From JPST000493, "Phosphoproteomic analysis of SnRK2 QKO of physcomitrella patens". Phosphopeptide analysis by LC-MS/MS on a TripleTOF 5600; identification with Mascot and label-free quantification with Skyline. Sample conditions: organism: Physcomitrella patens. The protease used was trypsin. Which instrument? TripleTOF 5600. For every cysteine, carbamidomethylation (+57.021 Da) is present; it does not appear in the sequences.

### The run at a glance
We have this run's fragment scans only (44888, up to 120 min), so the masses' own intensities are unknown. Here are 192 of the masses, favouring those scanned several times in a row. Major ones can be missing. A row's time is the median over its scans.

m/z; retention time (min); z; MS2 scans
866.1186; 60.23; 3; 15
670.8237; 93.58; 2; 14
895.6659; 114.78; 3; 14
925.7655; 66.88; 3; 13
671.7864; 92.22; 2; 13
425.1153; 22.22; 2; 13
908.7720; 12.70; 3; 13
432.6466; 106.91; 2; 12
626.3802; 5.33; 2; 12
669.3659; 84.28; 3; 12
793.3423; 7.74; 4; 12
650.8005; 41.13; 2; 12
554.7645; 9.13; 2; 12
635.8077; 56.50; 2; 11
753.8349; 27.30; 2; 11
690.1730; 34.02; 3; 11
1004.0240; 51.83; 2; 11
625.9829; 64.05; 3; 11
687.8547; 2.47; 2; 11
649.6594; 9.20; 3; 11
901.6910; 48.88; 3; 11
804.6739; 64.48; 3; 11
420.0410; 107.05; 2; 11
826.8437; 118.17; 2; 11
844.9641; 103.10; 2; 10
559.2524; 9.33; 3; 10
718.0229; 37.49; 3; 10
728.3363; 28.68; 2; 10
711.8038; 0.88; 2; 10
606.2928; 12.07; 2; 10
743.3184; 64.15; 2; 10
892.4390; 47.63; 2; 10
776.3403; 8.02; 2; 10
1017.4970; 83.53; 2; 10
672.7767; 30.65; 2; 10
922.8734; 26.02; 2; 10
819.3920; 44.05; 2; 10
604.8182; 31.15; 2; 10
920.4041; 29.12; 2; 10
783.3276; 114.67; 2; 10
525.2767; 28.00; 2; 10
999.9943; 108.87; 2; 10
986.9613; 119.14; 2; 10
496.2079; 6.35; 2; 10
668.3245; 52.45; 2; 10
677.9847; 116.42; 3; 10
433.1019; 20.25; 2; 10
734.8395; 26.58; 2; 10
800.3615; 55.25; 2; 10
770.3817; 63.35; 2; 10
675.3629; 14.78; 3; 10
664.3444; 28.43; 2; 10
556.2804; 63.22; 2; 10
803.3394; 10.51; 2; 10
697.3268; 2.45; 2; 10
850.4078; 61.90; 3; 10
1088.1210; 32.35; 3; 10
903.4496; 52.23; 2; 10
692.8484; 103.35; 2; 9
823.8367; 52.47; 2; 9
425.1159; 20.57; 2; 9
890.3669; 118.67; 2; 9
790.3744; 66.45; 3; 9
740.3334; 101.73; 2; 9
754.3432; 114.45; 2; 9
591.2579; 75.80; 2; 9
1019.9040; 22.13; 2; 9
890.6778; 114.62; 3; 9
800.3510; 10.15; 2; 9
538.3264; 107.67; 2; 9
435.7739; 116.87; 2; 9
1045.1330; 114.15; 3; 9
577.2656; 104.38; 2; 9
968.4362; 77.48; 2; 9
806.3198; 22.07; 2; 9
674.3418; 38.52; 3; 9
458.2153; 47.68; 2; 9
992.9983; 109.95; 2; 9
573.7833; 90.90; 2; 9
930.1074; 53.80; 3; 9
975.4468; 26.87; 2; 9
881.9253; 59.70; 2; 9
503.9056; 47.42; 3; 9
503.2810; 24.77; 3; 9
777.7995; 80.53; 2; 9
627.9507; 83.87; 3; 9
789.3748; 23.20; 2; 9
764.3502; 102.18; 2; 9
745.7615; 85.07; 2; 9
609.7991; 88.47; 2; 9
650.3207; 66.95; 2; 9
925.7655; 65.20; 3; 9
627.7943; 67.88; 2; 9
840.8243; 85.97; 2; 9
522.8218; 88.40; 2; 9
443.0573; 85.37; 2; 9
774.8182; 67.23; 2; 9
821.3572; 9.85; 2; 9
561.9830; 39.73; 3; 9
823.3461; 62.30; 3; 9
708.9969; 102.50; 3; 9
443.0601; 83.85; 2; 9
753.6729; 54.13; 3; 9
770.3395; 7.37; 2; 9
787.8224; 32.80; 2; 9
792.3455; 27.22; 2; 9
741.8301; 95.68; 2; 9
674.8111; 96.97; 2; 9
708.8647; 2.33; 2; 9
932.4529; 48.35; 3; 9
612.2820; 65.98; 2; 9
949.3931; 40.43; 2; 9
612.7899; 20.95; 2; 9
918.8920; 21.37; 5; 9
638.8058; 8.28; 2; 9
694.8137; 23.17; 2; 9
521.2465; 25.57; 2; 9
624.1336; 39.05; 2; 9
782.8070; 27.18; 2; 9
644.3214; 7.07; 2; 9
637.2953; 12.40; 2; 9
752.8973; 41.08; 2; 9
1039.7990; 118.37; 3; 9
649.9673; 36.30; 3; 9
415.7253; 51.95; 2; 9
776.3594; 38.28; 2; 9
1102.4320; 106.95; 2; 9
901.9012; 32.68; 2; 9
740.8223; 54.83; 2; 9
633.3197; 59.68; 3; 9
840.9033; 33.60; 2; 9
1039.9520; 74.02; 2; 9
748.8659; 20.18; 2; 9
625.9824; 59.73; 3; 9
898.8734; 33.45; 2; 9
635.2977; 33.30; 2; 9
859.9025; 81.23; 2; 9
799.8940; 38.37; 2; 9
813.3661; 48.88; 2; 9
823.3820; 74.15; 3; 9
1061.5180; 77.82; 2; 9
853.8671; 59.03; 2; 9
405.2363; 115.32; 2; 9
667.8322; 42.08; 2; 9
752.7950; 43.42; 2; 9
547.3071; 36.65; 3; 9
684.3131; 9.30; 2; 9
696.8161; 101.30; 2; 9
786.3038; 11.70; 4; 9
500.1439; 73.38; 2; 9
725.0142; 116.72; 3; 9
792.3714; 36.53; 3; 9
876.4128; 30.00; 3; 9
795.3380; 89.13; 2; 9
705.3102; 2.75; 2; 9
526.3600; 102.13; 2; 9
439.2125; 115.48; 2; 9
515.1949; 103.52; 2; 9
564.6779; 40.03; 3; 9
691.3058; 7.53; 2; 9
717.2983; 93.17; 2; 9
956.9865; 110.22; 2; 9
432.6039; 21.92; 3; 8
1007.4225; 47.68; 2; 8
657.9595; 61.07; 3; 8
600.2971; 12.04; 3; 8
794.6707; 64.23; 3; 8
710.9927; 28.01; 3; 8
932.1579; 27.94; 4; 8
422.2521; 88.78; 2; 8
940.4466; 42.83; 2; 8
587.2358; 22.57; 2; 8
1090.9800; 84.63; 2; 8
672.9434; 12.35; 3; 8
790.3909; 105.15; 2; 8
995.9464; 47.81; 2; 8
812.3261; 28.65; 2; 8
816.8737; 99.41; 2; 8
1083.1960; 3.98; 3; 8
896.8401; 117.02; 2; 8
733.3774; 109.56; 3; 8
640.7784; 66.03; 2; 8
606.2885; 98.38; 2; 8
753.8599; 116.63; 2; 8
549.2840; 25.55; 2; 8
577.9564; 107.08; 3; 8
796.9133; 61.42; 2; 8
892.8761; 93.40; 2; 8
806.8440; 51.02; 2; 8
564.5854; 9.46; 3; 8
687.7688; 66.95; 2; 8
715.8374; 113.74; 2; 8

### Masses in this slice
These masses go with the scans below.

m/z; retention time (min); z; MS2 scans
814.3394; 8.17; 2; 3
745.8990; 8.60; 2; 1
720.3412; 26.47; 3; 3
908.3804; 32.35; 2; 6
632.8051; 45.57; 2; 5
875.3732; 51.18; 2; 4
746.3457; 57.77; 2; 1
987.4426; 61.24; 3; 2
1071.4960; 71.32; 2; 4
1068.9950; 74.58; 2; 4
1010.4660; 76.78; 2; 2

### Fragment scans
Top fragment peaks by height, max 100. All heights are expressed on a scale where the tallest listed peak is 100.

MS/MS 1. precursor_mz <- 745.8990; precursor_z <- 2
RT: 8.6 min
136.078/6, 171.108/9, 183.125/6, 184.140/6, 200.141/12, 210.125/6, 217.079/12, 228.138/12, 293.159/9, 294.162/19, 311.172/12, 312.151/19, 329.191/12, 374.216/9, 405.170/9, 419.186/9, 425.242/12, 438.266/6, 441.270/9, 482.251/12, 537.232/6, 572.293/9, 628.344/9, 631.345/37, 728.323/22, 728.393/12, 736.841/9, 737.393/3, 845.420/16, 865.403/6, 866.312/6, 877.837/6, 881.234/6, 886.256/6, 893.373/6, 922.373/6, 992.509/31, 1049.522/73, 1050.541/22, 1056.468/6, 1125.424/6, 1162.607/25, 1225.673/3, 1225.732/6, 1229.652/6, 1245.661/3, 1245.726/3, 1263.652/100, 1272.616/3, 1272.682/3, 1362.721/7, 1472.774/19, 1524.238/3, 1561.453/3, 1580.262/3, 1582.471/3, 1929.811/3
Best hit: QVTLGFVDLLRDD
Conf.: confident, 99%
Assigned peaks:
* 1263.652 = y11
* 1049.522 = y9
* 631.345 = y5
* 992.509 = y8
* 1162.607 = y10
* 312.151 = b3-NH3
* 845.420 = y7
* 728.393 = b7-NH3
* 200.141 = a2
* 228.138 = b2
* 311.172 = b3-H2O
* 425.242 = b4-NH3
* 482.251 = b5-NH3
* 405.170 = y3
* 441.270 = internal-VDLL
* 628.344 = b6-H2O
* 1362.721 = y12
* 210.125 = b2-H2O
* 1225.673 = b11-NH3
* 1245.661 = y11-H2O
* 737.393 = precursor-NH3^2

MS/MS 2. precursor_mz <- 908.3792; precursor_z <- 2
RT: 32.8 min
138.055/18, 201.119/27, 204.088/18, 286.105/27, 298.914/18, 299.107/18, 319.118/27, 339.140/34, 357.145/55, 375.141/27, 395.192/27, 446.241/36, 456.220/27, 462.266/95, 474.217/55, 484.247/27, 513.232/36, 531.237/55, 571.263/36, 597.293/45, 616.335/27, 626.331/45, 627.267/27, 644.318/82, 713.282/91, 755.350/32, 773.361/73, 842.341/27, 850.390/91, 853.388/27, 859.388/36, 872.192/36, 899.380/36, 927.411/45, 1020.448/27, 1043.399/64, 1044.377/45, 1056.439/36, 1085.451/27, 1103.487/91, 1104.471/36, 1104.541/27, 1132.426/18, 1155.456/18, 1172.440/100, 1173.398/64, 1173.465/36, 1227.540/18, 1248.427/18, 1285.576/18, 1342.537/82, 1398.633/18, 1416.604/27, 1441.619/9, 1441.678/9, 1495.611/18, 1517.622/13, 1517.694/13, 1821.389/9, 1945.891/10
Best hit: SESAVGIESNEPSETS[Phospho]L
Conf.: leaning, 65%
Next best: SESAVGIESNEPSET[Phospho]SL (doubtful, 20%); other (doubtful, 15%)
The site of the modification is ambiguous.
Assigned peaks, assuming the first:
* 1172.440 = y10
* 713.282 = y6
* 1103.487 = b11
* 644.318 = b7
* 1342.537 = y12
* 773.361 = b8
* 1043.399 = y9
* 357.145 = b4-H2O
* 474.217 = b5
* 531.237 = b6
* 859.388 = precursor-H3PO4^2
* 513.232 = b6-H2O
* 899.380 = precursor-H2O^2
* 755.350 = b8-H2O
* 286.105 = b3-H2O
* 1416.604 = b14
* 1495.611 = y14-NH3
* 1441.619 = y13

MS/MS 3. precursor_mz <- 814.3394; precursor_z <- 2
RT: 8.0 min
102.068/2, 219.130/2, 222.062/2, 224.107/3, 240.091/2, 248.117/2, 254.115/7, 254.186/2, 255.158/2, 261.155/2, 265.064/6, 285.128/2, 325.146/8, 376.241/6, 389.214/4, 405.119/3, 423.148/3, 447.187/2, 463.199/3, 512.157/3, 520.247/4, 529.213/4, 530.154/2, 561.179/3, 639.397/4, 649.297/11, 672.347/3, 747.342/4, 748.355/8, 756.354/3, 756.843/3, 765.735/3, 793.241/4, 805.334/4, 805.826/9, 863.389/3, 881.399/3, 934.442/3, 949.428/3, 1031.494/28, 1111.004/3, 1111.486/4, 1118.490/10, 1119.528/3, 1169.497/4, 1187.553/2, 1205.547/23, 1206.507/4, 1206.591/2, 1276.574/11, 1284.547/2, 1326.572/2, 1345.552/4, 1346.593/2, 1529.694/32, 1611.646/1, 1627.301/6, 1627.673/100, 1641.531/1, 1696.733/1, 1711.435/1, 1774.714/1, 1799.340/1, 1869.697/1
Best hit: S[Phospho]PSASSPADVEMVDR
Conf.: confident, 98%
Assigned peaks:
* 1627.673 = precursor
* 1031.494 = y9
* 1205.547 = y11
* 1276.574 = y12
* 649.297 = y5
* 805.826 = precursor-NH3^2
* 748.355 = y6
* 325.146 = b4-H3PO4
* 254.115 = b3-H3PO4
* 389.214 = y3
* 520.247 = y4
* 805.334 = precursor-H2O^2
* 405.119 = b4-H2O
* 863.389 = y7
* 881.399 = b10-H3PO4
* 934.442 = y8
* 1187.553 = y11-H2O
* 1346.593 = y13-NH3

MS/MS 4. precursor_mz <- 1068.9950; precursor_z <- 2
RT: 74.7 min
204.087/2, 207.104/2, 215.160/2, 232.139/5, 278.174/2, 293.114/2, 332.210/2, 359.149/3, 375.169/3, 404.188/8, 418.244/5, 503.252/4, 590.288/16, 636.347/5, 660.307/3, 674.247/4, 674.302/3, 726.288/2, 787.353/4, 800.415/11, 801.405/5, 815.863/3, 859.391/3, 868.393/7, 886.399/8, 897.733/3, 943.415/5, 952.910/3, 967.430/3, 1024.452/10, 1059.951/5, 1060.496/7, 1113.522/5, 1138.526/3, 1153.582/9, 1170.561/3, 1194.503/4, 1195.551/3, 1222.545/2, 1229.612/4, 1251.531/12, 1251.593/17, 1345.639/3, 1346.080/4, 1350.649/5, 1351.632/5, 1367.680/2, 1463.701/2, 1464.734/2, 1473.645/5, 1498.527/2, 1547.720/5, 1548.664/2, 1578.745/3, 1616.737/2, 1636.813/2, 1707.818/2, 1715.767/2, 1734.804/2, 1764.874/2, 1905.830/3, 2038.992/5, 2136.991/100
Best hit: AETAGEDLVGGLGS[Phospho]PISVGDGR
Conf.: confident, 99%
Assigned peaks:
* 1251.593 = y13
* 590.288 = y6
* 800.415 = y8
* 1024.452 = y10
* 1153.582 = y13-H3PO4
* 404.188 = y4
* 886.399 = b9
* 1060.496 = precursor-NH3^2
* 868.393 = b9-H2O
* 1350.649 = y14
* 1113.522 = b12
* 232.139 = y2
* 1547.720 = b16
* 503.252 = y5
* 787.353 = b8
* 1578.745 = y16
* 967.430 = y9
* 1170.561 = b13
* 1905.830 = b20
* 1463.701 = y15
* 1616.737 = b17-H2O
* 1707.818 = y17
* 1715.767 = b18-H2O

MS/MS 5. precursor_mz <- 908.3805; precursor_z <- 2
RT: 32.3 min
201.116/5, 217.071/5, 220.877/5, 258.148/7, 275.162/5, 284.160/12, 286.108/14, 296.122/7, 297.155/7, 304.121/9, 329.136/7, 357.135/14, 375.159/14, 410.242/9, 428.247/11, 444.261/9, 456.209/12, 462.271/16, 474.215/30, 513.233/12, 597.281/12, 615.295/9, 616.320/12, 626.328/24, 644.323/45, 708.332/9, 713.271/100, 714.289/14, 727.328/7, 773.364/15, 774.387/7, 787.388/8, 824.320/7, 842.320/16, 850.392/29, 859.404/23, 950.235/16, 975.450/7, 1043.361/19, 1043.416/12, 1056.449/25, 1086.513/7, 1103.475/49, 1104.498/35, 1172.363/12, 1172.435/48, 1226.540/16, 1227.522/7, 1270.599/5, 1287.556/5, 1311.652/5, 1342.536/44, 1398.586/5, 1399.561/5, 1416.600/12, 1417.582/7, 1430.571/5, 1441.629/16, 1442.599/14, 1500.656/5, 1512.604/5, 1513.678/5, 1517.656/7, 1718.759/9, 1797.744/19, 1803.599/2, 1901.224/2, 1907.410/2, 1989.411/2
Best hit: SESAVGIESNEPSETS[Phospho]L
Conf.: leaning, 75%
Next best: SESAVGIESNEPSET[Phospho]SL (doubtful, 20%)
The site of the modification is ambiguous.
Assigned peaks, assuming the first:
* 713.271 = y6
* 1103.475 = b11
* 1172.435 = y10
* 644.323 = b7
* 1342.536 = y12
* 474.215 = b5
* 859.404 = precursor-H3PO4^2
* 842.320 = y7
* 1441.629 = y13
* 773.364 = b8
* 357.135 = b4-H2O
* 286.108 = b3-H2O
* 456.209 = b5-H2O
* 1416.600 = b14
* 513.233 = b6-H2O
* 615.295 = y6-H3PO4
* 1517.656 = b15
* 824.320 = y7-H2O
* 1287.556 = b13
* 1398.586 = b14-H2O
* 1399.561 = b14-NH3
* 1500.656 = b15-NH3

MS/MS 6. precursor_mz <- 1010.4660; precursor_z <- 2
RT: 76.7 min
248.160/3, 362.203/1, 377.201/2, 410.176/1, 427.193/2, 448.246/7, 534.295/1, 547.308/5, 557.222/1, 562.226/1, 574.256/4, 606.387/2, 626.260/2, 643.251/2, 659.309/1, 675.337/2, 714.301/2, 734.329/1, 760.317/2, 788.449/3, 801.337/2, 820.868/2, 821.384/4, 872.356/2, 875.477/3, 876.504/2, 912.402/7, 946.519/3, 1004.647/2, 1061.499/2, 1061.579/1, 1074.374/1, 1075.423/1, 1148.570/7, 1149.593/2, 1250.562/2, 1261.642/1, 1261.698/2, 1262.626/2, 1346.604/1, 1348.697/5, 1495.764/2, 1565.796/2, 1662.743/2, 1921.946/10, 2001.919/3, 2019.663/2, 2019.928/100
Best hit: VGSNS[Phospho]FSLSDASLQVAETK
Conf.: leaning, 80%
Next best: VGS[Phospho]NSFSLSDASLQVAETK (doubtful, 15%)
The site of the modification is ambiguous.
Assigned peaks, assuming the first:
* 2019.928 = precursor
* 1148.570 = y11
* 448.246 = y4
* 547.308 = y5
* 1348.697 = y13
* 574.256 = b6-H3PO4
* 788.449 = y7
* 875.477 = y8
* 946.519 = y9
* 248.160 = y2
* 1495.764 = y14
* 377.201 = y3
* 427.193 = b5-H3PO4
* 872.356 = b8
* 1662.743 = y15
* 1261.642 = y12

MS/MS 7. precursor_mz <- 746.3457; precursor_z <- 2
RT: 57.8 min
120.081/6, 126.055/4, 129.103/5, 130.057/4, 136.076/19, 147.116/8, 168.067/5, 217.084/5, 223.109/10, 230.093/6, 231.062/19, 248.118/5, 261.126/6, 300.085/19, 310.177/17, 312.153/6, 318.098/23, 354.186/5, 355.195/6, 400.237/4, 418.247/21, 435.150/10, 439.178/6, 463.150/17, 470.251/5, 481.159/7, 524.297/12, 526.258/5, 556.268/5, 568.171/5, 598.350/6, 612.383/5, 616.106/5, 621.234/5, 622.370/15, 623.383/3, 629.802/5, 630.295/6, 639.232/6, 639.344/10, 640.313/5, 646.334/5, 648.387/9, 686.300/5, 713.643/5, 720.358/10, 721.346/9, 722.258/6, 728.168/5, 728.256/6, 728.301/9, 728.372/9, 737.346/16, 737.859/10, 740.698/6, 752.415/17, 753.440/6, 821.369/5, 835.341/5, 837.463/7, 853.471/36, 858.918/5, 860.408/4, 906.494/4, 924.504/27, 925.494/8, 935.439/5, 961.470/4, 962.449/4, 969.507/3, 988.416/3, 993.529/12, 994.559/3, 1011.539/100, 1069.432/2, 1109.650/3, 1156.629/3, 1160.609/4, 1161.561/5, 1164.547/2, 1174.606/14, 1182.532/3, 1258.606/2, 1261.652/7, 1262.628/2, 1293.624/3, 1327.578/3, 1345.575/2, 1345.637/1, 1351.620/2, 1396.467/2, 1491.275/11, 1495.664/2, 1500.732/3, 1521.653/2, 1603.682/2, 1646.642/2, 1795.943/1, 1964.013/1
Best hit: DDSYSATLDTLYK
Conf.: confident, 99%
Assigned peaks:
* 1011.539 = y9
* 853.471 = y7
* 924.504 = y8
* 318.098 = b3
* 300.085 = b3-H2O
* 136.076 = imm(Y)
* 231.062 = b2
* 463.150 = b4-H2O
* 310.177 = y2
* 752.415 = y6
* 737.346 = precursor-H2O^2
* 1174.606 = y10
* 993.529 = y9-H2O
* 639.344 = y5
* 481.159 = b4
* 1261.652 = y11
* 639.232 = b6
* 722.258 = b7-H2O
* 835.341 = b8-H2O
* 129.103 = y1-H2O
* 217.084 = internal-DT
* 906.494 = y8-H2O
* 1182.532 = b11
* 1327.578 = b12-H2O
* 1069.432 = b10
* 1345.575 = b12

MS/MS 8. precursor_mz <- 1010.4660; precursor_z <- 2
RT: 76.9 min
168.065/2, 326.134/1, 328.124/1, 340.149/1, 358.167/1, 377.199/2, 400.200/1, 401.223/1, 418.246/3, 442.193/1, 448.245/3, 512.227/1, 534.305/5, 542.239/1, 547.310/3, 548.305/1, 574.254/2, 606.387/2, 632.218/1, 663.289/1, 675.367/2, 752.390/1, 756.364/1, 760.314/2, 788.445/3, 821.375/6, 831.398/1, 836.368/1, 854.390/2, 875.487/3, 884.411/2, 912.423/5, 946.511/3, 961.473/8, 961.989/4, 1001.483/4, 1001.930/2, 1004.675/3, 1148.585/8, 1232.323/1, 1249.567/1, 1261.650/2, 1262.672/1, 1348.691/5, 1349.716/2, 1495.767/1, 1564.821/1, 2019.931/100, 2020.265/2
Best hit: VGSNS[Phospho]FSLSDASLQVAETK
Conf.: fairly confident, 85%
Next best: VGS[Phospho]NSFSLSDASLQVAETK (doubtful, 10%)
The site of the modification is ambiguous.
Assigned peaks, assuming the first:
* 2019.931 = precursor
* 961.473 = precursor-H3PO4^2
* 1148.585 = y11
* 1348.691 = y13
* 946.511 = y9
* 547.310 = y5
* 875.487 = y8
* 448.245 = y4
* 788.445 = y7
* 1261.650 = y12
* 377.199 = y3
* 574.254 = b6-H3PO4
* 675.367 = y6
* 358.167 = b4
* 1495.767 = y14

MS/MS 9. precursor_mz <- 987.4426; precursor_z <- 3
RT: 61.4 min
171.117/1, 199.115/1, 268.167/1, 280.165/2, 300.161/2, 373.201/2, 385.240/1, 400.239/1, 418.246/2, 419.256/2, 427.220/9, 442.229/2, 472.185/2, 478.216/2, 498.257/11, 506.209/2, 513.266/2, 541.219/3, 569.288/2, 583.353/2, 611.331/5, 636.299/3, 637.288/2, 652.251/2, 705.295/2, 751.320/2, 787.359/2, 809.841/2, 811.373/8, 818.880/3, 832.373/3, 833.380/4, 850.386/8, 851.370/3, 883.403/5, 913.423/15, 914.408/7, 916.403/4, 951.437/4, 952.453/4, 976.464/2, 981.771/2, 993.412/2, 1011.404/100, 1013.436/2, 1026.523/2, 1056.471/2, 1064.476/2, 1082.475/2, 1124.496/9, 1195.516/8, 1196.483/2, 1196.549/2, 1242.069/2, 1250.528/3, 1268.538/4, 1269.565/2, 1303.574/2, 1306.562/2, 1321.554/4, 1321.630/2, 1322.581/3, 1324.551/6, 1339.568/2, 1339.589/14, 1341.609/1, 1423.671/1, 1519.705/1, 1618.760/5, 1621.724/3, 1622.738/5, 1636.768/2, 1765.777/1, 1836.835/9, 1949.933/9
Best hit: VYNTSADVTMDAAPTVEAIPSTDAS[Phospho]PEK
Conf.: fairly confident, 95%
Assigned peaks:
* 1011.404 = y9
* 913.423 = y9-H3PO4
* 1339.589 = b13
* 498.257 = internal-PTVEA
* 1124.496 = y10
* 1949.933 = b19
* 427.220 = internal-PTVE
* 1836.835 = b18
* 850.386 = b8
* 811.373 = y15^2
* 1195.516 = y11
* 1324.551 = y12
* 1618.760 = b16-H2O
* 1622.738 = y15+i
* 833.380 = b8-NH3
* 1268.538 = b12
* 1321.554 = b13-H2O
* 951.437 = b9
* 636.299 = b6
* 1322.581 = b13-NH3
* 1621.724 = y15
* 1250.528 = b12-H2O
* 832.373 = b8-H2O
* 751.320 = b7
* 993.412 = y9-H2O
* 513.266 = y5-H3PO4
* 981.771 = precursor-NH3^3
* 1082.475 = b10
* 1242.069 = y24^2
* 1306.562 = y12-H2O
* 373.201 = y3
* 506.209 = y9^2
* 1064.476 = b10-H2O
* 1026.523 = y10-H3PO4
* 442.229 = y4-H3PO4
* 1636.768 = b16
* 1765.777 = b17

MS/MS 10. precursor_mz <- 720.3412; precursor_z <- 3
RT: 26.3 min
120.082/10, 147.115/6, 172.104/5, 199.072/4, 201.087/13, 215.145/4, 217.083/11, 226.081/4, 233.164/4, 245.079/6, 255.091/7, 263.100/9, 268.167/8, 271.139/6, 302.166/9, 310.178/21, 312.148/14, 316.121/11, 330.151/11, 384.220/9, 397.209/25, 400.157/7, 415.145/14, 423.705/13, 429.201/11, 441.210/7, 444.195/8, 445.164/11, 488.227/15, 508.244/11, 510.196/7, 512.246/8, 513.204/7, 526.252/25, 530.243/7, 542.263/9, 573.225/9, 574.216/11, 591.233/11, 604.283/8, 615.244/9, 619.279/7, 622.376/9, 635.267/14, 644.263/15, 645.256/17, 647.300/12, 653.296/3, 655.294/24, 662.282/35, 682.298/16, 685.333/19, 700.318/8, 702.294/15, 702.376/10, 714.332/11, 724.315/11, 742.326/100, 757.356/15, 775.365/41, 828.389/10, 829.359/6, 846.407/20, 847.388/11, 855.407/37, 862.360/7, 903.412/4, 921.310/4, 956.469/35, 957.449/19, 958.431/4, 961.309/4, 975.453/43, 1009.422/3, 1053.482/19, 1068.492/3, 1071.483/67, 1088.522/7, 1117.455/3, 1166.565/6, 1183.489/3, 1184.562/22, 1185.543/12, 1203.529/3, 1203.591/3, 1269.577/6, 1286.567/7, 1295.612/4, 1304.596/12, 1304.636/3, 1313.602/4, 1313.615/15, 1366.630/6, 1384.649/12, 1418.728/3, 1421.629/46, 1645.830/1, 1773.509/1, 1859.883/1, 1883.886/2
Best hit: QAFDEAIAELDTLSEESYK
Conf.: confident, 99%
Assigned peaks:
* 742.326 = y6
* 1071.483 = y9
* 975.453 = b9
* 775.365 = b7
* 855.407 = y7
* 956.469 = y8
* 662.282 = b6
* 526.252 = y4
* 397.209 = y3
* 655.294 = y5
* 1184.562 = y10
* 310.178 = y2
* 846.407 = b8
* 957.449 = b9-H2O
* 1053.482 = y9-H2O
* 645.256 = b6-NH3
* 757.356 = b7-H2O
* 1313.615 = y11
* 644.263 = b6-H2O
* 201.087 = internal-EA
* 1304.596 = b12
* 1185.543 = b11-H2O
* 1384.649 = y12
* 445.164 = b4-NH3
* 574.216 = b5-NH3
* 714.332 = precursor-H2O^3
* 724.315 = y6-H2O
* 330.151 = b3-NH3
* 508.244 = y4-H2O
* 591.233 = b5
* 429.201 = internal-DEAI
* 217.083 = internal-DT
* 120.082 = imm(F)
* 828.389 = b8-H2O
* 573.225 = b5-H2O
* 444.195 = b4-H2O
* 1286.567 = b12-H2O
* 1088.522 = b10
* 147.115 = y1
* 829.359 = b8-NH3
* 245.079 = internal-DE
* 1366.630 = y12-H2O
* 1166.565 = y10-H2O
* 199.072 = internal-DT-H2O
* 958.431 = b9-NH3
* 1295.612 = y11-H2O
* 1203.529 = b11

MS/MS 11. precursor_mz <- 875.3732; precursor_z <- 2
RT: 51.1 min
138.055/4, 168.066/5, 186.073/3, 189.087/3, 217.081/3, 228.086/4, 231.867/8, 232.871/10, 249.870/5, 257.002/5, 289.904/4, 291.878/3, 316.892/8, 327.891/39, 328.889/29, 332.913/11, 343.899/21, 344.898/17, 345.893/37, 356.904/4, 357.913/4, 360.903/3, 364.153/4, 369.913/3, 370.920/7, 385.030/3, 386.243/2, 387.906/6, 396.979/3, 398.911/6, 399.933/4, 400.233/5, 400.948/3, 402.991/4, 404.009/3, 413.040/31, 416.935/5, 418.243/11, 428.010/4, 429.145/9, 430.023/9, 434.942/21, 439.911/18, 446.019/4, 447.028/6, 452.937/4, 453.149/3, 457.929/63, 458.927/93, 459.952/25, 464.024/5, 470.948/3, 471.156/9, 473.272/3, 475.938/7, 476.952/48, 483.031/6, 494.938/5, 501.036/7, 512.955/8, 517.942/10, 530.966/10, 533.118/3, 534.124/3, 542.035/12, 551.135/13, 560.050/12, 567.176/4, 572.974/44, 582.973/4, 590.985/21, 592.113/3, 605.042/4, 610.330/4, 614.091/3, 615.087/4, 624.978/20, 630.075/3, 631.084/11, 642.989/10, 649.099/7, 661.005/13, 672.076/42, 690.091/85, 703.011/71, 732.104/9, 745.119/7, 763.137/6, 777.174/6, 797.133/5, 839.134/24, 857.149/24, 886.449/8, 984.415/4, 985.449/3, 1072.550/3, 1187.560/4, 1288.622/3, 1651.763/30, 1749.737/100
Best hit: SEFTDSVFEHS[Phospho]GSLK
Conf.: tentative, 55%
Next best: SEFTDSVFEHSGS[Phospho]LK (doubtful, 30%); other (doubtful, 15%)
The site of the modification is ambiguous.
Assigned peaks, assuming the first:
* 1749.737 = precursor
* 886.449 = y8-H3PO4
* 984.415 = y8
* 610.330 = y6-H3PO4
* 364.153 = b3
* 1187.560 = y11-H3PO4
* 473.272 = y5-H3PO4
* 1072.550 = y10-H3PO4
* 217.081 = b2
* 189.087 = a2
* 1288.622 = y12-H3PO4
* 386.243 = y4-H2O

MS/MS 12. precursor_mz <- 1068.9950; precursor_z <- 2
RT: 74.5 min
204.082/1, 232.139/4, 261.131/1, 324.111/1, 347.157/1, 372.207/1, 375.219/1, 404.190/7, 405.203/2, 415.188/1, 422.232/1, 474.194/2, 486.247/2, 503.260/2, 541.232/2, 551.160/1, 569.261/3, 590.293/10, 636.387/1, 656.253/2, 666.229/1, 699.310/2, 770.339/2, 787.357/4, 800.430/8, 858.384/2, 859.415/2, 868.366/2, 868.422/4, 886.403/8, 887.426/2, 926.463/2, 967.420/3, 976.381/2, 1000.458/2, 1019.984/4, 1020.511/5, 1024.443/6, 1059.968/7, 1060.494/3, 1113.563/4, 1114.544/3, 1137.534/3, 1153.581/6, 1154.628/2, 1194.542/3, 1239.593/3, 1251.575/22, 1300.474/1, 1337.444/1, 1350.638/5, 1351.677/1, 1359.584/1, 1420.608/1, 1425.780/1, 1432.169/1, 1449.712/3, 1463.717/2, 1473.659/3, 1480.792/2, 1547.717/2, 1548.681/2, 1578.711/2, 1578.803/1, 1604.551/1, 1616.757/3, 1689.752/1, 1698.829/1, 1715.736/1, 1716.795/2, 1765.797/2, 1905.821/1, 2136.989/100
Same precursor as scan 4 and at about the same time. Shared peaks include that scan's y5, y6, y8, y9, y10, y13, y14 and y15.
Best hit: AETAGEDLVGGLGS[Phospho]PISVGDGR
Conf.: confident, 99%
Assigned peaks:
* 2136.989 = precursor
* 1251.575 = y13
* 590.293 = y6
* 886.403 = b9
* 800.430 = y8
* 404.190 = y4
* 1059.968 = precursor-H2O^2
* 1153.581 = y13-H3PO4
* 1024.443 = y10
* 1350.638 = y14
* 787.357 = b8
* 232.139 = y2
* 1113.563 = b12
* 967.420 = y9
* 1239.593 = b14-H3PO4
* 569.261 = y11^2
* 1194.542 = y12
* 1060.494 = precursor-NH3^2
* 1137.534 = y11
* 1449.712 = b16-H3PO4
* 1463.717 = y15
* 926.463 = y10-H3PO4
* 503.260 = y5
* 656.253 = b7-H2O
* 1000.458 = b11
* 541.232 = b6-H2O
* 1480.792 = y16-H3PO4
* 1547.717 = b16
* 1689.752 = y17-H2O
* 1905.821 = b20

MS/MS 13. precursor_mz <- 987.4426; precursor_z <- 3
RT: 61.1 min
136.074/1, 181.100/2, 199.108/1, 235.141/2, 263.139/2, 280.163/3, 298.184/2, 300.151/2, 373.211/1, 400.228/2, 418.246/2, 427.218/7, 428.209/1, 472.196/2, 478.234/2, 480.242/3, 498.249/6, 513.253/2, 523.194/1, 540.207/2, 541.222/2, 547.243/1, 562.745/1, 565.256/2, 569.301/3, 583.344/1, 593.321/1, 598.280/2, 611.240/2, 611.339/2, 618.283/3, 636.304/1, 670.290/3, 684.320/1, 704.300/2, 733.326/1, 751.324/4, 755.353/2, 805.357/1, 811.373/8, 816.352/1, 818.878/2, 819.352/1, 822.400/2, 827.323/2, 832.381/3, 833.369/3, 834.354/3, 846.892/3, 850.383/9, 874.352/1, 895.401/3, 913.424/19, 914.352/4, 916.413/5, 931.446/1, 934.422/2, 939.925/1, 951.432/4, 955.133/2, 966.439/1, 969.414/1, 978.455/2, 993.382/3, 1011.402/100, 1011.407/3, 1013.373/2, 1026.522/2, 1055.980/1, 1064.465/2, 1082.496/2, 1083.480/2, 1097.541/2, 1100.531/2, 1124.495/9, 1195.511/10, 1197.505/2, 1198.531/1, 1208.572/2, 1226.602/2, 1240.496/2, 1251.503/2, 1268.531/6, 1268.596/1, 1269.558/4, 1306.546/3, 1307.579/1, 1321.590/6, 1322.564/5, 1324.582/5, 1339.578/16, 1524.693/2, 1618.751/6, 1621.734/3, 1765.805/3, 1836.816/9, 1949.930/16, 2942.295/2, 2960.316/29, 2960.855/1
The same precursor as scan 9 and at about the same time. The peaks in common include that scan's b18, b19, y3, y9, y10, y11, y15 and y15^2.
Best hit: VYNTSADVTMDAAPTVEAIPSTDAS[Phospho]PEK
Conf.: confident, 99%
Assigned peaks:
* 1011.402 = y9
* 2960.316 = precursor
* 913.424 = y9-H3PO4
* 1949.930 = b19
* 1339.578 = b13
* 1195.511 = y11
* 1836.816 = b18
* 850.383 = b8
* 1124.495 = y10
* 811.373 = y15^2
* 427.218 = internal-PTVE
* 1321.590 = b13-H2O
* 1618.751 = b16-H2O
* 1268.531 = b12
* 1322.564 = b13-NH3
* 1324.582 = y12
* 914.352 = y8
* 751.324 = b7
* 951.432 = b9
* 1621.734 = y15
* 832.381 = b8-H2O
* 993.382 = y9-H2O
* 1765.805 = b17
* 833.369 = b8-NH3
* 846.892 = y16^2
* 618.283 = b6-H2O
* 1306.546 = y12-H2O
* 1064.465 = b10-H2O
* 1026.522 = y10-H3PO4
* 1524.693 = y14
* 1082.496 = b10
* 934.422 = b9-NH3
* 263.139 = b2
* 611.339 = internal-PTVEAI
* 1097.541 = y11-H3PO4
* 827.323 = y7
* 478.234 = b4
* 565.256 = b5
* 1197.505 = b11
* 1251.503 = b12-NH3
* 540.207 = y4
* 235.141 = a2
* 822.400 = a8
* 1226.602 = y12-H3PO4
* 611.240 = y5
* 136.074 = imm(Y)
* 373.211 = y3
* 733.326 = b7-H2O
* 636.304 = b6
* 1055.980 = y20^2
* 562.745 = y10^2
* 547.243 = b5-H2O
* 199.108 = internal-PT
* 939.925 = y18^2
* 1198.531 = y23^2

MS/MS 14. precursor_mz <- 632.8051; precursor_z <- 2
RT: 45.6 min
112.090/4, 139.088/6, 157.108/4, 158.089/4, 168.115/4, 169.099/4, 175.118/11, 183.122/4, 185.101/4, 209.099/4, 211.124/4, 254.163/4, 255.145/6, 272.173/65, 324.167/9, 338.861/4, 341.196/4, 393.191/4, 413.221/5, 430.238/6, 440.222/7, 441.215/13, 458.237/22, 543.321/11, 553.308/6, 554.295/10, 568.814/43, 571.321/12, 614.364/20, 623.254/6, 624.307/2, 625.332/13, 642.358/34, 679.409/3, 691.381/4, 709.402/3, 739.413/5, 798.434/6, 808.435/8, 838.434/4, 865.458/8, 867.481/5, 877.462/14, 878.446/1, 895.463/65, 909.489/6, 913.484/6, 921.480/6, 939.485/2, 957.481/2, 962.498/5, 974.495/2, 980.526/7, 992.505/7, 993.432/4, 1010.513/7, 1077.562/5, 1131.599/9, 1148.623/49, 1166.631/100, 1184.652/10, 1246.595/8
Best hit: RATELAPSS[Phospho]PR
Conf.: confident, 98%
Assigned peaks:
* 272.173 = y2
* 895.463 = b9-H3PO4
* 642.358 = b6
* 458.237 = b4
* 614.364 = a6
* 441.215 = b4-NH3
* 625.332 = b6-NH3
* 571.321 = b5
* 175.118 = y1
* 554.295 = b5-NH3
* 808.435 = b8-H2O
* 1010.513 = y10-H3PO4
* 440.222 = b4-H2O
* 992.505 = b10-H3PO4
* 255.145 = y2-NH3
* 553.308 = b5-H2O
* 623.254 = y5
* 739.413 = b7
* 341.196 = y3-H3PO4
* 993.432 = b9
* 157.108 = y1-H2O
* 169.099 = internal-AP
* 254.163 = y2-H2O
* 838.434 = y8-H3PO4
* 709.402 = y7-H3PO4
* 939.485 = y9-H3PO4

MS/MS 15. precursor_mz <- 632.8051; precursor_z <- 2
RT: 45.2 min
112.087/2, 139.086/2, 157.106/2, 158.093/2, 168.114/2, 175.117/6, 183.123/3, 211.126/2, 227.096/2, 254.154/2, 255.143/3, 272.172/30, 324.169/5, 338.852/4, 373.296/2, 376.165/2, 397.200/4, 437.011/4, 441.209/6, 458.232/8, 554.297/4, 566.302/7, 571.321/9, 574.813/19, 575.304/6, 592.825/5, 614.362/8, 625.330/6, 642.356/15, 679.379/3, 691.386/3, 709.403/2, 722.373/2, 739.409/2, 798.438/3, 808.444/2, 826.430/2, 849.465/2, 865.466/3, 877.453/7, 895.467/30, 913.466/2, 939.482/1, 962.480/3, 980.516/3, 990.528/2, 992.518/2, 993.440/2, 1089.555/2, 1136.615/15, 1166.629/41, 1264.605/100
Same precursor as scan 14 and at about the same time. Shared peaks include scan 14's b4, b5, b6, b7, b9, y1 and y2.
Best hit: RATELAPSS[Phospho]PR
Conf.: fairly confident, 95%
Assigned peaks:
* 1264.605 = precursor
* 272.172 = y2
* 895.467 = b9-H3PO4
* 642.356 = b6
* 571.321 = b5
* 614.362 = a6
* 458.232 = b4
* 175.117 = y1
* 441.209 = b4-NH3
* 625.330 = b6-NH3
* 554.297 = b5-NH3
* 255.143 = y2-NH3
* 112.087 = imm(R-NH3)
* 709.403 = y7-H3PO4
* 992.518 = b10-H3PO4
* 739.409 = b7
* 826.430 = b8
* 808.444 = b8-H2O
* 993.440 = b9
* 158.093 = y1-NH3
* 722.373 = b7-NH3
* 939.482 = y9-H3PO4

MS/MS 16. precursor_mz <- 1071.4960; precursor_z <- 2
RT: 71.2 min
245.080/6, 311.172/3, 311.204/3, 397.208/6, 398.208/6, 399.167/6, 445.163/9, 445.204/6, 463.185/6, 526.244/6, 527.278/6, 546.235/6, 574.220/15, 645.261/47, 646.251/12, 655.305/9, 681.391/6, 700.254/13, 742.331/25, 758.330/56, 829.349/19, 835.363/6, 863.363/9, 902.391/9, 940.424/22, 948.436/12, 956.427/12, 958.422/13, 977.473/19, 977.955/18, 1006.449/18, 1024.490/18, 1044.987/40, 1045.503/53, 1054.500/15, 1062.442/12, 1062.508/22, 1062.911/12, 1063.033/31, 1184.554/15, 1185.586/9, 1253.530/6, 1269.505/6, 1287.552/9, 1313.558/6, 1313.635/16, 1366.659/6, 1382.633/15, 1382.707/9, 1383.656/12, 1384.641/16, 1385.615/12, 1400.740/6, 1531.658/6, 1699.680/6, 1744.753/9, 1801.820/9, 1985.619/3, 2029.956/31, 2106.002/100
Relative to scan 10, this peptide measures about 17.02 Da lighter. Shared peaks include scan 10's y3, y4, y5, y6, y10, y11 and y12. Moved by the same mass: scan 10's b5 to 574.220, b6 to 645.261, b7 to 758.330, b9 to 958.422, b12 to 1287.552.
Best hit: [Gln->pyro-Glu]-QAFDEAIAELDTLSEESYK
Conf.: confident, 99%
Assigned peaks:
* 758.330 = b7
* 645.261 = b6
* 742.331 = y6
* 1384.641 = y12
* 1313.635 = y11
* 574.220 = b5
* 1184.554 = y10
* 1382.633 = b13-H2O
* 958.422 = b9
* 1383.656 = b13-NH3
* 445.163 = b4
* 655.305 = y5
* 1287.552 = b12
* 397.208 = y3
* 463.185 = internal-AFDE
* 526.244 = y4
* 1366.659 = y12-H2O

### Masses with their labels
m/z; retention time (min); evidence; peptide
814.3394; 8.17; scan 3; S[Phospho]PSASSPADVEMVDR
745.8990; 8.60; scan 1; QVTLGFVDLLRDD
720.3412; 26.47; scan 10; QAFDEAIAELDTLSEESYK
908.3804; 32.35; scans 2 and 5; SESAVGIESNEPSETS[Phospho]L (site uncertain)
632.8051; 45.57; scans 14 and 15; RATELAPSS[Phospho]PR
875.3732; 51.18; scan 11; SEFTDSVFEHS[Phospho]GSLK (site uncertain)
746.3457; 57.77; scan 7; DDSYSATLDTLYK
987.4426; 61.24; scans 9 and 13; VYNTSADVTMDAAPTVEAIPSTDAS[Phospho]PEK
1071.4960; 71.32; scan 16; [Gln->pyro-Glu]-QAFDEAIAELDTLSEESYK
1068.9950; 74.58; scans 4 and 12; AETAGEDLVGGLGS[Phospho]PISVGDGR
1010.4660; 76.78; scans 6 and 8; VGSNS[Phospho]FSLSDASLQVAETK (site uncertain)